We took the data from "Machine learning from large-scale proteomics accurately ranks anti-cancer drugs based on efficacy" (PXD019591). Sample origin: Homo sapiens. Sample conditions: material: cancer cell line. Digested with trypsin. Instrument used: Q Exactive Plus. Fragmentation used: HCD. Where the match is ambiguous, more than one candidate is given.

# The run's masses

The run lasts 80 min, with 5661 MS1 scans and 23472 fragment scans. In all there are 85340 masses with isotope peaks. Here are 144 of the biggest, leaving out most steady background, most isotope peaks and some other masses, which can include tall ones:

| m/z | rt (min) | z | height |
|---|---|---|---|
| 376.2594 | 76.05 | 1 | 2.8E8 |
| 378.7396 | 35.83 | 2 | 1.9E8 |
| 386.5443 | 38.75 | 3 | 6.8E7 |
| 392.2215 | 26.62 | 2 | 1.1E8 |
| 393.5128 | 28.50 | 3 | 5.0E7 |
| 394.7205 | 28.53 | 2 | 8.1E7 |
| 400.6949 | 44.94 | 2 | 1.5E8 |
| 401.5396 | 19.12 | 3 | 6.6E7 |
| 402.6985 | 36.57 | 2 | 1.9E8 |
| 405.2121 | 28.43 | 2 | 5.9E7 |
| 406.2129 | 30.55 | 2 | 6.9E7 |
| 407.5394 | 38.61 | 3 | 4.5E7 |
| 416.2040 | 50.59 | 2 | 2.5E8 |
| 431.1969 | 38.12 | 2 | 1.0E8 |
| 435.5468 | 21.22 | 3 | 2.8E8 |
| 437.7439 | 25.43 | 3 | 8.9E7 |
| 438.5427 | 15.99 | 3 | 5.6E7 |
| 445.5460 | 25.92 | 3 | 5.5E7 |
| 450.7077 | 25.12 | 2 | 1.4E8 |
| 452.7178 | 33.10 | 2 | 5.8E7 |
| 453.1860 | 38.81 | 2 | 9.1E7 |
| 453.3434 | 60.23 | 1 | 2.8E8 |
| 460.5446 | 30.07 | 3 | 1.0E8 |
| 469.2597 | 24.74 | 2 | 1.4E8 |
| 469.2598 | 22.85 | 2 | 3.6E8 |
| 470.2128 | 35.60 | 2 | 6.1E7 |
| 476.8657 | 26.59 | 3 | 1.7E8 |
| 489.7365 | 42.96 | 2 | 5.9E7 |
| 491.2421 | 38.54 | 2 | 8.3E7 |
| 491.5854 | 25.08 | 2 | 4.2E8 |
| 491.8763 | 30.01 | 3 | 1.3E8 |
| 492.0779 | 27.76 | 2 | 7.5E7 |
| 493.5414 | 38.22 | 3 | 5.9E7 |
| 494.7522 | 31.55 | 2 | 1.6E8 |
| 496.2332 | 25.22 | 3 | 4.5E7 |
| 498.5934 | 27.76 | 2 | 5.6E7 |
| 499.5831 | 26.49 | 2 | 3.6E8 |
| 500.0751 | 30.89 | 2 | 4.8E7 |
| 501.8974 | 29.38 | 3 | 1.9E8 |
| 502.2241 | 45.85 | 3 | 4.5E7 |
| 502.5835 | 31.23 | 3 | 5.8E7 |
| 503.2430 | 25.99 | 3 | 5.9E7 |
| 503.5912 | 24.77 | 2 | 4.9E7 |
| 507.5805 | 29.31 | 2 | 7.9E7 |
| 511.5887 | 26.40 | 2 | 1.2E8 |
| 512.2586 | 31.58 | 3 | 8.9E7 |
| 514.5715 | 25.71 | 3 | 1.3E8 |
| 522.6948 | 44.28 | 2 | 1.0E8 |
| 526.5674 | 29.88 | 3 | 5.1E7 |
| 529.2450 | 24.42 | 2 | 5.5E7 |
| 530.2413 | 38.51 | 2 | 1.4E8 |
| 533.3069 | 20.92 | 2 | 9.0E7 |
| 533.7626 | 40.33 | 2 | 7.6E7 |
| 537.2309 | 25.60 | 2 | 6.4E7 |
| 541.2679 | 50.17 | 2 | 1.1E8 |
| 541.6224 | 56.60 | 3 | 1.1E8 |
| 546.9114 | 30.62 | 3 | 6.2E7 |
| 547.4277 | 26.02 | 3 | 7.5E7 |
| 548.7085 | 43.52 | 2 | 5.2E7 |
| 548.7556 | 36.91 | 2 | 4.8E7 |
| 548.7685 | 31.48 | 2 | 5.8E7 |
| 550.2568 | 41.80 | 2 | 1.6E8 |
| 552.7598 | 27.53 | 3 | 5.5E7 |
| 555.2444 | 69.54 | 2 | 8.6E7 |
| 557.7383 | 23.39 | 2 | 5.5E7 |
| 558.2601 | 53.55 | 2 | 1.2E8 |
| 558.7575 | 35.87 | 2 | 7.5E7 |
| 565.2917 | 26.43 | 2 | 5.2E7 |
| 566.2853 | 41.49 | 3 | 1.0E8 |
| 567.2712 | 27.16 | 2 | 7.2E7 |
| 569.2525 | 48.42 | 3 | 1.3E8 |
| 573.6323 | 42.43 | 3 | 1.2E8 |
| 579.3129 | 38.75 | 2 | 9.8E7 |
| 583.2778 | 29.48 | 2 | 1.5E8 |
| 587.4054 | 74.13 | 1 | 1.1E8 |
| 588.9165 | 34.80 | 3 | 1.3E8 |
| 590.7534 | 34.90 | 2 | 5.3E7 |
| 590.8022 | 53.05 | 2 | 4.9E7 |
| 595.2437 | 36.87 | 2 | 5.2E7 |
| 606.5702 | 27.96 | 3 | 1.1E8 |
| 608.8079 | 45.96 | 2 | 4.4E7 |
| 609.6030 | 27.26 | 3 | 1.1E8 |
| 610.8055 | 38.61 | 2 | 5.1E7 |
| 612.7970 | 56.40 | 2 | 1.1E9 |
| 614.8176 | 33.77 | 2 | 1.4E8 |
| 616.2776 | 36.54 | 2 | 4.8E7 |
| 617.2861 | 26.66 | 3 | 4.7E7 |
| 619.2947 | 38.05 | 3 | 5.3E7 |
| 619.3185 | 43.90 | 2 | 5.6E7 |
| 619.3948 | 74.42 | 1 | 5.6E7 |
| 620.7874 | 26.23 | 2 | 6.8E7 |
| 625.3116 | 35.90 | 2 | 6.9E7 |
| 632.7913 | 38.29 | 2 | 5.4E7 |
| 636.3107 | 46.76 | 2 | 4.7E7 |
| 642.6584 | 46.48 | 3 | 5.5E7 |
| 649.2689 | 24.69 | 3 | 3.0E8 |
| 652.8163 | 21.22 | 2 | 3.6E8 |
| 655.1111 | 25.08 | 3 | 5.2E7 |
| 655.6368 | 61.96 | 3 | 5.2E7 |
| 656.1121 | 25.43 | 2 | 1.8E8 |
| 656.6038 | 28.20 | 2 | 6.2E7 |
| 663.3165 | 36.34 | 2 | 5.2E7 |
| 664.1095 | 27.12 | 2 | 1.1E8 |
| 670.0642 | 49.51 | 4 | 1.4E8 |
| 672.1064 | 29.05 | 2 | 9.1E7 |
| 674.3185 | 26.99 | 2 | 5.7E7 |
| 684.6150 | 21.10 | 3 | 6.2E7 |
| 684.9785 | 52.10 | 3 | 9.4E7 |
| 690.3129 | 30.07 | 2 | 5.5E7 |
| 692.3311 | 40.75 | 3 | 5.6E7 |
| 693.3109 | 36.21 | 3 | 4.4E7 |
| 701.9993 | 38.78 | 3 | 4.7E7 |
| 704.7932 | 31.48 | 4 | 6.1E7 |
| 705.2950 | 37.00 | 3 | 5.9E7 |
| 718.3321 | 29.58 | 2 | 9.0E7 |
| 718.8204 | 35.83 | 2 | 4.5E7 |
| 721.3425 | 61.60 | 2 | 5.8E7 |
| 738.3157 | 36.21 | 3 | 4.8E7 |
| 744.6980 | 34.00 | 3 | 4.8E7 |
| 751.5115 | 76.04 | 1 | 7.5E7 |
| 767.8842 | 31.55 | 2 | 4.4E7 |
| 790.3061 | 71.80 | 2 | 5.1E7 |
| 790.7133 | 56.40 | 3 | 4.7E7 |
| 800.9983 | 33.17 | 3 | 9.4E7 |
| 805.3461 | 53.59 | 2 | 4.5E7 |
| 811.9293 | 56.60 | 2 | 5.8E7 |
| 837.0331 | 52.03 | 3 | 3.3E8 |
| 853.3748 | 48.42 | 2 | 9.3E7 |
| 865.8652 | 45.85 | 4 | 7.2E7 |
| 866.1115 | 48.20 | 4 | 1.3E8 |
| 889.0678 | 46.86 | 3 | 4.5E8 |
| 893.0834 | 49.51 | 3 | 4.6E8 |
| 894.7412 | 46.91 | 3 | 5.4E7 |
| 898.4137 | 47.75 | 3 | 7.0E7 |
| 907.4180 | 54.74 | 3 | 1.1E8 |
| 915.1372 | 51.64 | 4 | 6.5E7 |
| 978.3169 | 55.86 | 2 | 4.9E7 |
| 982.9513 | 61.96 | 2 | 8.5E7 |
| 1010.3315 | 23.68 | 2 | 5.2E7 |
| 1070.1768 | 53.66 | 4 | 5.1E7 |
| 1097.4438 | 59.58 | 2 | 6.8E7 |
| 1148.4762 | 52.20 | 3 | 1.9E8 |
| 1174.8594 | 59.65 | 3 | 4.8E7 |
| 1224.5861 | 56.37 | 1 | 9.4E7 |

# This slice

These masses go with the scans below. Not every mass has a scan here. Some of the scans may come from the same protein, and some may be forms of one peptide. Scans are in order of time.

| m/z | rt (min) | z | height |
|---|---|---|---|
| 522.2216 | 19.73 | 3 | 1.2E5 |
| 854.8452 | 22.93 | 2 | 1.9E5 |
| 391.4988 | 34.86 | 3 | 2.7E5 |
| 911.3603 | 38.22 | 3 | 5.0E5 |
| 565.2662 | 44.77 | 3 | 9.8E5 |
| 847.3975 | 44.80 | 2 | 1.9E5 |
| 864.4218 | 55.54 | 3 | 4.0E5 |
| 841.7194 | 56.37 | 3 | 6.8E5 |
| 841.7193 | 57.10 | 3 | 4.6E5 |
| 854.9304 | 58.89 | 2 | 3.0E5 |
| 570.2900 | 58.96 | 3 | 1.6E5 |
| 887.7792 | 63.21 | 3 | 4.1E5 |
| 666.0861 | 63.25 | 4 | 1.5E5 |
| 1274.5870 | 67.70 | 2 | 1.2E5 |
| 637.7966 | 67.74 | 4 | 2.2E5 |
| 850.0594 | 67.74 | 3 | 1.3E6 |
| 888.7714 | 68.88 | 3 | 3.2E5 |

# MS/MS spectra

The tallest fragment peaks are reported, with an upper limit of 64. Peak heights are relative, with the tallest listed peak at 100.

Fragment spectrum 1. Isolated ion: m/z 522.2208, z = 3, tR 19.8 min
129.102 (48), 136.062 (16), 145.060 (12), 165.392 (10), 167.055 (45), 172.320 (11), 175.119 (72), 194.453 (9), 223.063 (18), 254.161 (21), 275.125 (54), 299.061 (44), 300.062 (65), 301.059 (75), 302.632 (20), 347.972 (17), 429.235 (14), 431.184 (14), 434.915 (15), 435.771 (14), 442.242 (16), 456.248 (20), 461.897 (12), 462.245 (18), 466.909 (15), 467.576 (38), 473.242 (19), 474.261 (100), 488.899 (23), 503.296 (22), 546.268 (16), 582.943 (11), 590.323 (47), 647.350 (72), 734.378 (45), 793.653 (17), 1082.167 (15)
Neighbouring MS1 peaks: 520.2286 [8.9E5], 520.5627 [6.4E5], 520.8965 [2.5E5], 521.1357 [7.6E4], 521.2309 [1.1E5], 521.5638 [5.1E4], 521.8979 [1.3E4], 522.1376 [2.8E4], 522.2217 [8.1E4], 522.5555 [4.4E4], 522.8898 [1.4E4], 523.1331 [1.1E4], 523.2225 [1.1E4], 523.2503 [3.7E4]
Fragment annotation:
175.119 y1
503.296 y4
590.323 y5
647.350 y6
734.378 y7
275.125 b2
Assignment: HHSS[+79.9663]SSQSGSSIQR [long shot]; HHS[+79.9663]SSSQSGSSIQR [long shot]; HHSSS[+79.9663]SQSGSSIQR [long shot]; HHSSSS[+79.9663]QSGSSIQR [long shot]
Source protein: Zinc finger CCCH domain-containing protein 13 (ZC3H13, Q5T200)

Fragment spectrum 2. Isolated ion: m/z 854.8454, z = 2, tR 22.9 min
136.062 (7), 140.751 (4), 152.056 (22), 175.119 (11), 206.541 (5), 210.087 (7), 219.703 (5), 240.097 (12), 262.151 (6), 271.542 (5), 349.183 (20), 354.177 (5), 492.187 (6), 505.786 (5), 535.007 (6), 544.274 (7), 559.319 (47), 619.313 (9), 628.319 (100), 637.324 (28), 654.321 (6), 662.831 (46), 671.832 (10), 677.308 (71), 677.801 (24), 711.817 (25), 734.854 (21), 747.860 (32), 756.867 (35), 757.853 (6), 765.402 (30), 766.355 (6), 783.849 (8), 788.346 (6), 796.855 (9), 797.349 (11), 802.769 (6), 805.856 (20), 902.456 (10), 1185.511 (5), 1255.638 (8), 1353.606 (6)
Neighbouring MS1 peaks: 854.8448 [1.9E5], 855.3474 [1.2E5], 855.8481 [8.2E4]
Fragment annotation:
175.119 y1
262.151 y2
349.183 y3
559.319 y5
1185.511 y10
1353.606 y12
677.308 y12++
492.187 b9++
765.402 y7-H3PO4
902.456 y8-H3PO4
544.274 y10-H3PO4++
1255.638 y12-H3PO4
628.319 y12-H3PO4++
711.817 y13-H3PO4++
805.856 parent-H3PO4++
354.177 internal PAGQ
Assignment: STS[+79.9663]PAGQHHS[+79.9663]PISSR [likely]; S[+79.9663]TSPAGQHHS[+79.9663]PISSR [long shot]
Source protein: Zinc finger CCCH domain-containing protein 13 (ZC3H13, Q5T200)

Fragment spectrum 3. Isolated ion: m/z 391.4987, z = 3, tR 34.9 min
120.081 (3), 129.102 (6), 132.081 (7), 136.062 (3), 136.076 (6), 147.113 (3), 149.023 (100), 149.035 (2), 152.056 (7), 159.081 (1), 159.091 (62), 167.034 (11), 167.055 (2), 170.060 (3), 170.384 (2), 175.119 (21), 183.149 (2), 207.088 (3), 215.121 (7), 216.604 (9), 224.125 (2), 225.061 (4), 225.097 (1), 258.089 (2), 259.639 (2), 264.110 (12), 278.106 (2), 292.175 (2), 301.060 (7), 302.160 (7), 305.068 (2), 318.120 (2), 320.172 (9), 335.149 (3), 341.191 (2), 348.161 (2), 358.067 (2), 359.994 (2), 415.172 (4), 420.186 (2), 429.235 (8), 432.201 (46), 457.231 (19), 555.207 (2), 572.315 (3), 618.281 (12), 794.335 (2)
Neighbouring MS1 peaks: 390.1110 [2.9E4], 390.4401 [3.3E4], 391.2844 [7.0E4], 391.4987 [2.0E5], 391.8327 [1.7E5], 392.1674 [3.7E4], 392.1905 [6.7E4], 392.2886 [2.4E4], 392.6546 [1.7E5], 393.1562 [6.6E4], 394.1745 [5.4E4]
Fragment annotation:
175.119 y1
335.149 y2
432.201 y3
216.604 y3++
618.281 y4
555.207 b4
278.106 b4++
318.120 y2-NH3
415.172 y3-NH3
207.088 b2-H3PO4
320.172 b3-H3PO4
457.231 b4-H3PO4
258.089 internal PC[+57.0215]
159.091 Imm-W
Assignment: HS[+79.9663]IHWPC[+57.0215]R [near certain]
Source protein: X-ray repair cross-complementing protein 5 (XRCC5, P13010)

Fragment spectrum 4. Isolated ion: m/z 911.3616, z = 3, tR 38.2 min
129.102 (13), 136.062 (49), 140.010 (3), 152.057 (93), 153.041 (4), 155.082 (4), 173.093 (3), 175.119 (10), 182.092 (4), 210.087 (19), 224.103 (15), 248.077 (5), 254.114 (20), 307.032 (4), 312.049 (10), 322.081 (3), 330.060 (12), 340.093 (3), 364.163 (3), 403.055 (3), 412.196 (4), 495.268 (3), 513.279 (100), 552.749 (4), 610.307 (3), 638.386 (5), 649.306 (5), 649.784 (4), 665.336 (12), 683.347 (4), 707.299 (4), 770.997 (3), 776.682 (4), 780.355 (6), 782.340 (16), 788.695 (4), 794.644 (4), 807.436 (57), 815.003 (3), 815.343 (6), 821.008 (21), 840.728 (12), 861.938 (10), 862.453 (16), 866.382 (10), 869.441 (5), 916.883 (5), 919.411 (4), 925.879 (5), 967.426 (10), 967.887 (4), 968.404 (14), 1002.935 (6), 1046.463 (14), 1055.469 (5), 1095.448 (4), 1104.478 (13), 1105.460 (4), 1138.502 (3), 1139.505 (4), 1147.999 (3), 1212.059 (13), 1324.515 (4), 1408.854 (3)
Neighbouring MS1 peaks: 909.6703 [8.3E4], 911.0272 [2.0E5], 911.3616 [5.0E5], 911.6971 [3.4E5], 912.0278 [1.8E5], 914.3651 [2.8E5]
Fragment annotation:
175.119 y1
513.279 y5
967.426 y9
1104.478 y10
552.749 y10++
649.784 y12++
707.299 y13++
967.887 y18++
173.093 b2
340.093 b3
495.268 y5-H2O
683.347 y7-H3PO4
869.441 y9-H3PO4
1055.469 y21-H3PO4++
1095.448 y21-H2O++
155.082 b2-H2O
322.081 b3-H2O
Assignment: ATS[+79.9663]PSSSVSGDFDDGHHSVST[+79.9663]PGPSR with an M+1 precursor [toss-up]; ATS[+79.9663]PSSSVSGDFDDGHHSVS[+79.9663]TPGPSR with an M+1 precursor [long shot]; ATS[+79.9663]PSSSVSGDFDDGHHS[+79.9663]VSTPGPSR with an M+1 precursor [long shot]
Source protein: Protein polybromo-1 (PBRM1, Q86U86)

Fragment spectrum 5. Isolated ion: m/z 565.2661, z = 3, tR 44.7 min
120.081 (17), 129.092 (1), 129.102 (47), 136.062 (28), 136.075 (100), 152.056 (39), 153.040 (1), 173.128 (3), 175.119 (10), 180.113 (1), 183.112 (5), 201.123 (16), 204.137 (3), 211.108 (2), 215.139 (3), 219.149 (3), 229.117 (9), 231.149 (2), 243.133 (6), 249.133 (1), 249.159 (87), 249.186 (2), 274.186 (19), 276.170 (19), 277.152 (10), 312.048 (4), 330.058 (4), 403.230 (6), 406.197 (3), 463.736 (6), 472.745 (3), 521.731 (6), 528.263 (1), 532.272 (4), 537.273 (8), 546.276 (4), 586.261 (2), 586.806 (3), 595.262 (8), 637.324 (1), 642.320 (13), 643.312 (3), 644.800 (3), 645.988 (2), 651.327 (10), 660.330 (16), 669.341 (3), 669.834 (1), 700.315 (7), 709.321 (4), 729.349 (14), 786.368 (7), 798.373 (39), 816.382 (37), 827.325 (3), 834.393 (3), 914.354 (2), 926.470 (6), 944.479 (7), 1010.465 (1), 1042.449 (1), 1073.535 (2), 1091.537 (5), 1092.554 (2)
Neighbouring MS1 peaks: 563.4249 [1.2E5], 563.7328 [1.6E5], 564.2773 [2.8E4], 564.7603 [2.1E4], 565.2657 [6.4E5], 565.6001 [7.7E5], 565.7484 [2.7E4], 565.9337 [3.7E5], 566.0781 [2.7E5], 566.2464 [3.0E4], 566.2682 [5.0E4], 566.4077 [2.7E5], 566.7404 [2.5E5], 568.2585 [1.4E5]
Fragment annotation:
175.119 y1
274.186 y2
403.230 y3
532.272 y4
660.330 y5
827.325 y6
914.354 y7
1042.449 y8
521.731 y8++
595.262 y9++
644.800 y10++
709.321 y11++
277.152 b2
406.197 b3
642.320 y5-H2O
729.349 y6-H3PO4
816.382 y7-H3PO4
944.479 y8-H3PO4
472.745 y8-H3PO4++
1091.537 y9-H3PO4
546.276 y9-H3PO4++
586.261 y9-H2O++
700.315 y11-H2O++
249.159 a2
201.123 internal EV-CO
211.108 internal EV-H2O
215.139 internal IE-CO
229.117 internal EV
243.133 internal IE
276.170 internal FK
120.081 Imm-F
136.075 Imm-Y
Assignment: YIEVFKSS[+79.9663]QEEVR [near certain]
Source protein: Heterogeneous nuclear ribonucleoprotein F (HNRNPF, P52597)

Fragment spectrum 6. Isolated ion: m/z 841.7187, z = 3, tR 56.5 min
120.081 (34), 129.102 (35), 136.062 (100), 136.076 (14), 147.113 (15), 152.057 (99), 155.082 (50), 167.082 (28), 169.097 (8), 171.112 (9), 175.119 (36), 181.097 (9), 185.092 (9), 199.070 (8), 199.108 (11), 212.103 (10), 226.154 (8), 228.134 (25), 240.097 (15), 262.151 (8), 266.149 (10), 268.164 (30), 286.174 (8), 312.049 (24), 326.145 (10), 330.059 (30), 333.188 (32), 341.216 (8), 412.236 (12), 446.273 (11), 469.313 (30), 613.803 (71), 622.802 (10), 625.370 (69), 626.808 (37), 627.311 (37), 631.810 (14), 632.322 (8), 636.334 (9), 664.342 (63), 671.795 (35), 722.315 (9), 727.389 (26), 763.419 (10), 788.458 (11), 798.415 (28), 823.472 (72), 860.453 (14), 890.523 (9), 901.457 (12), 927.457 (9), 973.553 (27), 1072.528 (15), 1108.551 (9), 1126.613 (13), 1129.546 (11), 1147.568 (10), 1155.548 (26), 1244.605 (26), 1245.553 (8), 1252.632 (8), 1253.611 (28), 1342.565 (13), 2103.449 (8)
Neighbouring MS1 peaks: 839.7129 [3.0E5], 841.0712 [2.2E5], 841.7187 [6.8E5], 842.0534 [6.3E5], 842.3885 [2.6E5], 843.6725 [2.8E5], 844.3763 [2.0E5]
Fragment annotation:
175.119 y1
262.151 y2
333.188 y3
446.273 y4
664.342 y6
763.419 y7
1245.553 y13
1342.565 y14
671.795 y14++
722.315 y15++
286.174 b3
1147.568 y13-H3PO4
1244.605 y14-H3PO4
622.802 y14-H3PO4++
155.082 b2-H2O
268.164 b3-H2O
212.103 internal PGG
326.145 internal PGGGG
120.081 Imm-F
Assignment: ATLVESSTSGFTPGGGGSS[+79.9663]VSMIASR [toss-up]; ATLVESSTSGFTPGGGGS[+79.9663]SVSMIASR [toss-up]
Source protein: Nuclear autoantigenic sperm protein (NASP, P49321)

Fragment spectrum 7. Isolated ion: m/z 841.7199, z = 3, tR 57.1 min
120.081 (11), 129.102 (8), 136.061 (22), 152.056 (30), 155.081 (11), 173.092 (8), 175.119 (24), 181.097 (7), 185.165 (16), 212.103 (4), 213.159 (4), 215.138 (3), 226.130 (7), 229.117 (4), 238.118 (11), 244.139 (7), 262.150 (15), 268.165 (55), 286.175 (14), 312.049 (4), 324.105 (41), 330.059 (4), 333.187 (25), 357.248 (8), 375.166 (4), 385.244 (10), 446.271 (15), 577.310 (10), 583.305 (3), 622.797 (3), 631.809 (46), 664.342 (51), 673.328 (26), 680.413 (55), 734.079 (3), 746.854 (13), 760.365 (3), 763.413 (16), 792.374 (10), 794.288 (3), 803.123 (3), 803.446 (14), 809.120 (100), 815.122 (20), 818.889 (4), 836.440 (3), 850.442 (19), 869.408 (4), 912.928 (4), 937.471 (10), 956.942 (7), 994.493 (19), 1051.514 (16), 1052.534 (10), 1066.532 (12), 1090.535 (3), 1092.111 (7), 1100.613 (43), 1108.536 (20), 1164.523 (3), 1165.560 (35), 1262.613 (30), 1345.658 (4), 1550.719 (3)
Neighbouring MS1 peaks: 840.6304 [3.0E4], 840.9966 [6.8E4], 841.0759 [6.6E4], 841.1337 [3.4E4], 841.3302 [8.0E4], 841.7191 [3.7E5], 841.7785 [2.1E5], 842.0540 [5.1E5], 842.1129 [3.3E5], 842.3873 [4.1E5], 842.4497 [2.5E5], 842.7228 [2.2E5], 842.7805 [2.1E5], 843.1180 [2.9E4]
Fragment annotation:
175.119 y1
262.150 y2
333.187 y3
446.271 y4
577.310 y5
664.342 y6
763.413 y7
850.442 y8
937.471 y9
994.493 y10
1051.514 y11
1108.536 y12
1165.560 y13
1262.613 y14
631.809 y14++
173.092 b2
286.175 b3
385.244 b4
244.139 y2-H2O
1090.535 y12-H2O
1345.658 y15-H3PO4
673.328 y15-H3PO4++
818.889 y18-H3PO4++
869.408 y19-H3PO4++
912.928 y20-H3PO4++
155.081 b2-H2O
268.165 b3-H2O
583.305 b6-H2O
357.248 a4
185.165 internal LV-CO
212.103 internal PGG
213.159 internal LV
215.138 internal TL
229.117 internal VE
120.081 Imm-F
Assignment: ATLVESSTSGFT[+79.9663]PGGGGSSVSMIASR [very likely]
Source protein: Nuclear autoantigenic sperm protein (NASP, P49321)

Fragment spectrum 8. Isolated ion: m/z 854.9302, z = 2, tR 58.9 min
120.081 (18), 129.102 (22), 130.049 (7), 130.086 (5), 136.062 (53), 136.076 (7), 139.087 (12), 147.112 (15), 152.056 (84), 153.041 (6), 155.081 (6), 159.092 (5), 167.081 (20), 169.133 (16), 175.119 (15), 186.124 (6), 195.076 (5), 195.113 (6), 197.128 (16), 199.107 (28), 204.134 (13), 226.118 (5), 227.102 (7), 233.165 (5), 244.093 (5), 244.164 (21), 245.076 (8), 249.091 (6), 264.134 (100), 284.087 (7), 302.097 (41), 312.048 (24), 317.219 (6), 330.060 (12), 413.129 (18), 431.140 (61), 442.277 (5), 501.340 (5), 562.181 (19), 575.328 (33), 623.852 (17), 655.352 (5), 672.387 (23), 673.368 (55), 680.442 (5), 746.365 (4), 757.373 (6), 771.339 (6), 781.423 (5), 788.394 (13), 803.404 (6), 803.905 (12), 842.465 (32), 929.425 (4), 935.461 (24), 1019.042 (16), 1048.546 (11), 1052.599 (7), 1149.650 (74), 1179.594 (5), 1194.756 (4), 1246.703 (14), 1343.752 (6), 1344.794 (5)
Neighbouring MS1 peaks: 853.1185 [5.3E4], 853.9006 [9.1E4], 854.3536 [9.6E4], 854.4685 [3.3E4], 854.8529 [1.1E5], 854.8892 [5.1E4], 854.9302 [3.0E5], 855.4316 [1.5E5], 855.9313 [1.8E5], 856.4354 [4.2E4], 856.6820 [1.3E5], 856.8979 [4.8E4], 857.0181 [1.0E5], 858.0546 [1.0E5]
Fragment annotation:
147.112 y1
204.134 y2
317.219 y3
501.340 y5
842.465 y8
1052.599 y10
1149.650 y11
575.328 y11++
1246.703 y12
623.852 y12++
1343.752 y13
672.387 y13++
199.107 b2
129.102 y1-H2O
130.086 y1-NH3
186.124 y2-H2O
Assignment: TPS[+79.9663]PPPPIPEDIALGK [very likely]; T[+79.9663]PSPPPPIPEDIALGK [long shot]
Source protein: Zinc finger CCCH domain-containing protein 13 (ZC3H13, Q5T200)

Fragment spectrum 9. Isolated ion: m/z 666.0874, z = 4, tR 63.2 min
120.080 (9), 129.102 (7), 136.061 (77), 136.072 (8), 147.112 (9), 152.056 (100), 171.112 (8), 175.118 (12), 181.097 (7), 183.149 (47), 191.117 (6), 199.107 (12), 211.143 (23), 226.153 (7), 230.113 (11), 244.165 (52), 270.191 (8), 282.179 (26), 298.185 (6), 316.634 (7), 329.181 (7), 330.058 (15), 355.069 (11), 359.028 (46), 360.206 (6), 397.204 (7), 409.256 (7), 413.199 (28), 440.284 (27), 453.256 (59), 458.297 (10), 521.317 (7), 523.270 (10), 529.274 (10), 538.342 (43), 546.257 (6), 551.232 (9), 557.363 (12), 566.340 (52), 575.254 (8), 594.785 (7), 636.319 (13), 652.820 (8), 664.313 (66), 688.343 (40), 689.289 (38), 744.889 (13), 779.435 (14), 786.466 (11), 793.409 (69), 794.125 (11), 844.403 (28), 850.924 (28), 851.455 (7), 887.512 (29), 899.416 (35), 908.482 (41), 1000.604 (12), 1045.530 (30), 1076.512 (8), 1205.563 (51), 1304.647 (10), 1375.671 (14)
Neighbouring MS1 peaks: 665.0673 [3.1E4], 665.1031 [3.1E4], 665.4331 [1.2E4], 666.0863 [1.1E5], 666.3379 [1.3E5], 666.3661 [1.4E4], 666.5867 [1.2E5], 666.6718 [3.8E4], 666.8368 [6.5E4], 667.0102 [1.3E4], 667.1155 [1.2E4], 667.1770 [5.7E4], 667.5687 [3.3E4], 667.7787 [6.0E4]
Fragment annotation:
175.118 y1
779.435 y6
908.482 y7
1045.530 y8
523.270 y8++
1205.563 y9
1304.647 y10
652.820 y10++
1375.671 y11
688.343 y11++
744.889 y12++
793.409 y13++
529.274 y13+++
850.924 y14++
270.191 b2
551.232 b4
664.313 b5
1076.512 b9
594.785 y9-NH3++
453.256 b4-H3PO4
566.340 b5-H3PO4
844.403 b7-H2O
636.319 a5
171.112 internal AV
181.097 internal PT-H2O
183.149 internal LP-CO
199.107 internal PT
211.143 internal LP
282.179 internal PIA
329.181 internal NTI
397.204 internal DPIA
413.199 internal PTVD
Assignment: RLS[+79.9663]NLPTVDPIAVC[+57.0215]HELYNTIR [near certain]
Source protein: Protein polybromo-1 (PBRM1, Q86U86)

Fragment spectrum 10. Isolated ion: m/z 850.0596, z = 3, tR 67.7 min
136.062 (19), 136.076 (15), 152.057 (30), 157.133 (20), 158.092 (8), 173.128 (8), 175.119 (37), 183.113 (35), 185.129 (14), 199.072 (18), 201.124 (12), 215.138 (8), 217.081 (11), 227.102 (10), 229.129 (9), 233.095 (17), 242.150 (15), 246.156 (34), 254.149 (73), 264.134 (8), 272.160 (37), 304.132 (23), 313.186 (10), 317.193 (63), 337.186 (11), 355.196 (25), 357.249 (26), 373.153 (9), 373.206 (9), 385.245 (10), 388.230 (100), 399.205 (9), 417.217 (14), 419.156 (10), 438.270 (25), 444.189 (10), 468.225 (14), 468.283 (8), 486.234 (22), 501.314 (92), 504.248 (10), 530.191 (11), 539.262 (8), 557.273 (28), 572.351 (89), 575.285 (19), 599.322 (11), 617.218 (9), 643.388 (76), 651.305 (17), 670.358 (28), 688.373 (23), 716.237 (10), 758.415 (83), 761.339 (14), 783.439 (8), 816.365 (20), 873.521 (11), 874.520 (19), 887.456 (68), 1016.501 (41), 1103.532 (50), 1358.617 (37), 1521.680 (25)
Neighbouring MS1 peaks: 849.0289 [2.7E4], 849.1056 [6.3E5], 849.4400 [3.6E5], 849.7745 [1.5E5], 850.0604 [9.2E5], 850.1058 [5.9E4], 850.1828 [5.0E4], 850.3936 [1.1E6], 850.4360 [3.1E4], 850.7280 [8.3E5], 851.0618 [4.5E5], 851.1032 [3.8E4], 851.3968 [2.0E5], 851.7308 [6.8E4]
Fragment annotation:
175.119 y1
246.156 y2
317.193 y3
388.230 y4
501.314 y5
572.351 y6
643.388 y7
758.415 y8
887.456 y9
1016.501 y10
1103.532 y11
201.124 b2
272.160 b3
385.245 b4
688.373 b7
158.092 y1-NH3
229.129 y2-NH3
651.305 y13-H3PO4++
1358.617 y14-H3PO4
1521.680 y15-H3PO4
761.339 y15-H3PO4++
183.113 b2-H2O
254.149 b3-H2O
468.283 b5-H2O
599.322 b6-H2O
670.358 b7-H2O
783.439 b8-H2O
173.128 a2
357.249 a4
157.133 internal AI-CO
185.129 internal AI
199.072 internal ES-H2O
215.138 internal IT
217.081 internal ES
233.095 internal TM
242.150 internal LQ
304.132 internal TMA
313.186 internal ALQ
373.206 internal SAIT
417.217 internal AITM
136.076 Imm-Y
Assignment: LSAITMALQYGS[+79.9663]ESEEDAALAAAR [near certain]
Source protein: Protein polybromo-1 (PBRM1, Q86U86)

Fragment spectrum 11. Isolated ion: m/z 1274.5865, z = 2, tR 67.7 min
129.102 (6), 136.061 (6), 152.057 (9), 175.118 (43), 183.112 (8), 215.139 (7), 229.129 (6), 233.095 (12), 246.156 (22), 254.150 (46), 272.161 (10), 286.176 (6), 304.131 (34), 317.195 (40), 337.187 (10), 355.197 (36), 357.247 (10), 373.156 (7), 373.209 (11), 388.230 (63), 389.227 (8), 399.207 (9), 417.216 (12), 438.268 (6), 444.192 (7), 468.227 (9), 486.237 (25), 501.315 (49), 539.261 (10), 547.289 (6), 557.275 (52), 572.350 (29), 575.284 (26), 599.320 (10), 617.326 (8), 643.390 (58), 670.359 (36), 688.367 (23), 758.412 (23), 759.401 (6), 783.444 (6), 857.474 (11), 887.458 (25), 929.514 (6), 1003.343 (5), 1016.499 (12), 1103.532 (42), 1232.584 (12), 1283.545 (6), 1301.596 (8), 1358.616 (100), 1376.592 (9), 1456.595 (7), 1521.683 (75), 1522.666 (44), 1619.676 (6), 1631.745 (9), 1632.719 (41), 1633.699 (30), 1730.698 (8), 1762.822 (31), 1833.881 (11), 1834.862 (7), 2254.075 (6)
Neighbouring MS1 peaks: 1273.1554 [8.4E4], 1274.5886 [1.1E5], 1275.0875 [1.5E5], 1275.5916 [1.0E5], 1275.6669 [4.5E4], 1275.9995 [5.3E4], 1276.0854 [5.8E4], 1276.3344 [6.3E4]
Same neutral mass as scan 10, at another charge and at about the same time. Shared peaks include scan 10's y4, y5, y6, y7, y8, y9, y10 and y11.
Fragment annotation:
175.118 y1
246.156 y2
317.195 y3
388.230 y4
501.315 y5
572.350 y6
643.390 y7
758.412 y8
887.458 y9
1016.499 y10
1103.532 y11
1232.584 y12
1456.595 y14
1619.676 y15
272.161 b3
617.326 b6
688.367 b7
929.514 b9
229.129 y2-NH3
1301.596 y13-H3PO4
1358.616 y14-H3PO4
1521.683 y15-H3PO4
1730.698 y16-NH3
1762.822 y17-H3PO4
1833.881 y18-H3PO4
183.112 b2-H2O
254.150 b3-H2O
599.320 b6-H2O
670.359 b7-H2O
783.444 b8-H2O
215.139 internal IT
233.095 internal TM
286.176 internal AIT
304.131 internal TMA
373.209 internal SAIT
417.216 internal AITM
Assignment: LSAITMALQYGS[+79.9663]ESEEDAALAAAR [near certain]
Source protein: Protein polybromo-1 (PBRM1, Q86U86)

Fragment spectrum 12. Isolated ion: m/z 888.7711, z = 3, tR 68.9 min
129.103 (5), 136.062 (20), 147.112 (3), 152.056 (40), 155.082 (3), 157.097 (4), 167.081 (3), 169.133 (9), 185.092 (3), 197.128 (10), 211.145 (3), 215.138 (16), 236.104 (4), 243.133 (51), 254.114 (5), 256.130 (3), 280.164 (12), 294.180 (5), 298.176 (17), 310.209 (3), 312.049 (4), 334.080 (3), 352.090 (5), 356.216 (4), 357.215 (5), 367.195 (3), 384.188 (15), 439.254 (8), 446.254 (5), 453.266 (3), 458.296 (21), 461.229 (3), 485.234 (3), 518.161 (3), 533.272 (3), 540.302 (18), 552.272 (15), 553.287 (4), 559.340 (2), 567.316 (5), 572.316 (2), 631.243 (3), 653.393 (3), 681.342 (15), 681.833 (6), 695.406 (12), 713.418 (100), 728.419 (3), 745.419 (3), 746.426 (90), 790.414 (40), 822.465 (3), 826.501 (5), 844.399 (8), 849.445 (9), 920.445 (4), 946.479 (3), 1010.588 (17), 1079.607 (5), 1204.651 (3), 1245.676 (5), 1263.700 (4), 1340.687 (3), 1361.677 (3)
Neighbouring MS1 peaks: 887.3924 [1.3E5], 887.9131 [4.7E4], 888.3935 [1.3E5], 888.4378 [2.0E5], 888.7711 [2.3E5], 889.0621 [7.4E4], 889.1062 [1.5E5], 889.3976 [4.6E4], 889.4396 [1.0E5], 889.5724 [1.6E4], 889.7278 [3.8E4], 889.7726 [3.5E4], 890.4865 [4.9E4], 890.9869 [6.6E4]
Fragment annotation:
147.112 y1
458.296 y4
559.340 y5
713.418 y7
357.215 y7++
826.501 y8
1010.588 y10
1361.677 y13
681.342 y13++
243.133 b2
356.216 b3
453.266 b4
653.393 b6
129.103 y1-H2O
695.406 y7-H2O
1079.607 y11-H3PO4
540.302 y11-H3PO4++
1263.700 y13-H3PO4
1204.651 b12-H3PO4
215.138 a2
155.082 internal PG
157.097 internal PS-CO
167.081 internal PS-H2O
169.133 internal PV-CO
185.092 internal PS
197.128 internal PV
211.145 internal IP
256.130 internal PTG
280.164 internal PVT-H2O
298.176 internal PVT
310.209 internal IPV
334.080 internal PSS[+79.9663]-H2O
352.090 internal PSS[+79.9663]
384.188 internal PTGQ
439.254 internal EIPV
567.316 internal PGTPTL
Assignment: IEIPVTPTGQS[+79.9663]VPSS[+79.9663]PSIPGTPTLK with an M+1 precursor [toss-up]; IEIPVT[+79.9663]PTGQSVPSS[+79.9663]PSIPGTPTLK with an M+1 precursor [long shot]; IEIPVTPT[+79.9663]GQSVPSS[+79.9663]PSIPGTPTLK with an M+1 precursor [long shot]
Source protein: mRNA (2'-O-methyladenosine-N(6)-)-methyltransferase (PCIF1, Q9H4Z3)

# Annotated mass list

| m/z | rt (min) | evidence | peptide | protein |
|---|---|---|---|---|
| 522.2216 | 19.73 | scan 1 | HHSS[+79.9663]SSQSGSSIQR (site uncertain) | ZC3H13 |
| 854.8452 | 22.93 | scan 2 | STS[+79.9663]PAGQHHS[+79.9663]PISSR (site uncertain) | ZC3H13 |
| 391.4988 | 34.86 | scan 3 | HS[+79.9663]IHWPC[+57.0215]R | XRCC5 |
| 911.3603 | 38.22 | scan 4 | ATS[+79.9663]PSSSVSGDFDDGHHSVST[+79.9663]PGPSR with an M+1 precursor (site uncertain) | PBRM1 |
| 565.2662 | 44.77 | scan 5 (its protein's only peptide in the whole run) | YIEVFKSS[+79.9663]QEEVR | HNRNPF (rests on one peptide) |
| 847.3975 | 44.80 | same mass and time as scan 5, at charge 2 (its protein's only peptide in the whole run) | YIEVFKSS[+79.9663]QEEVR | HNRNPF (rests on one peptide) |
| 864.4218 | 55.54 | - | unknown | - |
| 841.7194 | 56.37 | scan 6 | ATLVESSTSGFTPGGGGSS[+79.9663]VSMIASR (site uncertain) | NASP |
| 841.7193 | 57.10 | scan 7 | ATLVESSTSGFT[+79.9663]PGGGGSSVSMIASR | NASP |
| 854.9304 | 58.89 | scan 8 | TPS[+79.9663]PPPPIPEDIALGK (site uncertain) | ZC3H13 |
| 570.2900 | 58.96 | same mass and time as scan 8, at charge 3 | TPS[+79.9663]PPPPIPEDIALGK (site uncertain) | ZC3H13 |
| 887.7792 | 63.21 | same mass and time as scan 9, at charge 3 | RLS[+79.9663]NLPTVDPIAVC[+57.0215]HELYNTIR | PBRM1 |
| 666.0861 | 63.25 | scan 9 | RLS[+79.9663]NLPTVDPIAVC[+57.0215]HELYNTIR | PBRM1 |
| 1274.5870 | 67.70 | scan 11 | LSAITMALQYGS[+79.9663]ESEEDAALAAAR | PBRM1 |
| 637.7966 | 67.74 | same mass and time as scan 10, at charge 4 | LSAITMALQYGS[+79.9663]ESEEDAALAAAR | PBRM1 |
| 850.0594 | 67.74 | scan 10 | LSAITMALQYGS[+79.9663]ESEEDAALAAAR | PBRM1 |
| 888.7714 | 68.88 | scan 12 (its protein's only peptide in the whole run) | IEIPVTPTGQS[+79.9663]VPSS[+79.9663]PSIPGTPTLK with an M+1 precursor (site uncertain) | PCIF1 (rests on one peptide) |

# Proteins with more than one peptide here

- Scans 1, 2 and 8: 3 peptides of Zinc finger CCCH domain-containing protein 13 (ZC3H13, Q5T200). These scans cover residues 263-278 and 316-344 of its 1668 residues.
- Scans 4, 9, 10 and 11: 3 peptides of Protein polybromo-1 (PBRM1, Q86U86). These scans cover residues 8-33, 37-58 and 342-365 of its 1689 residues.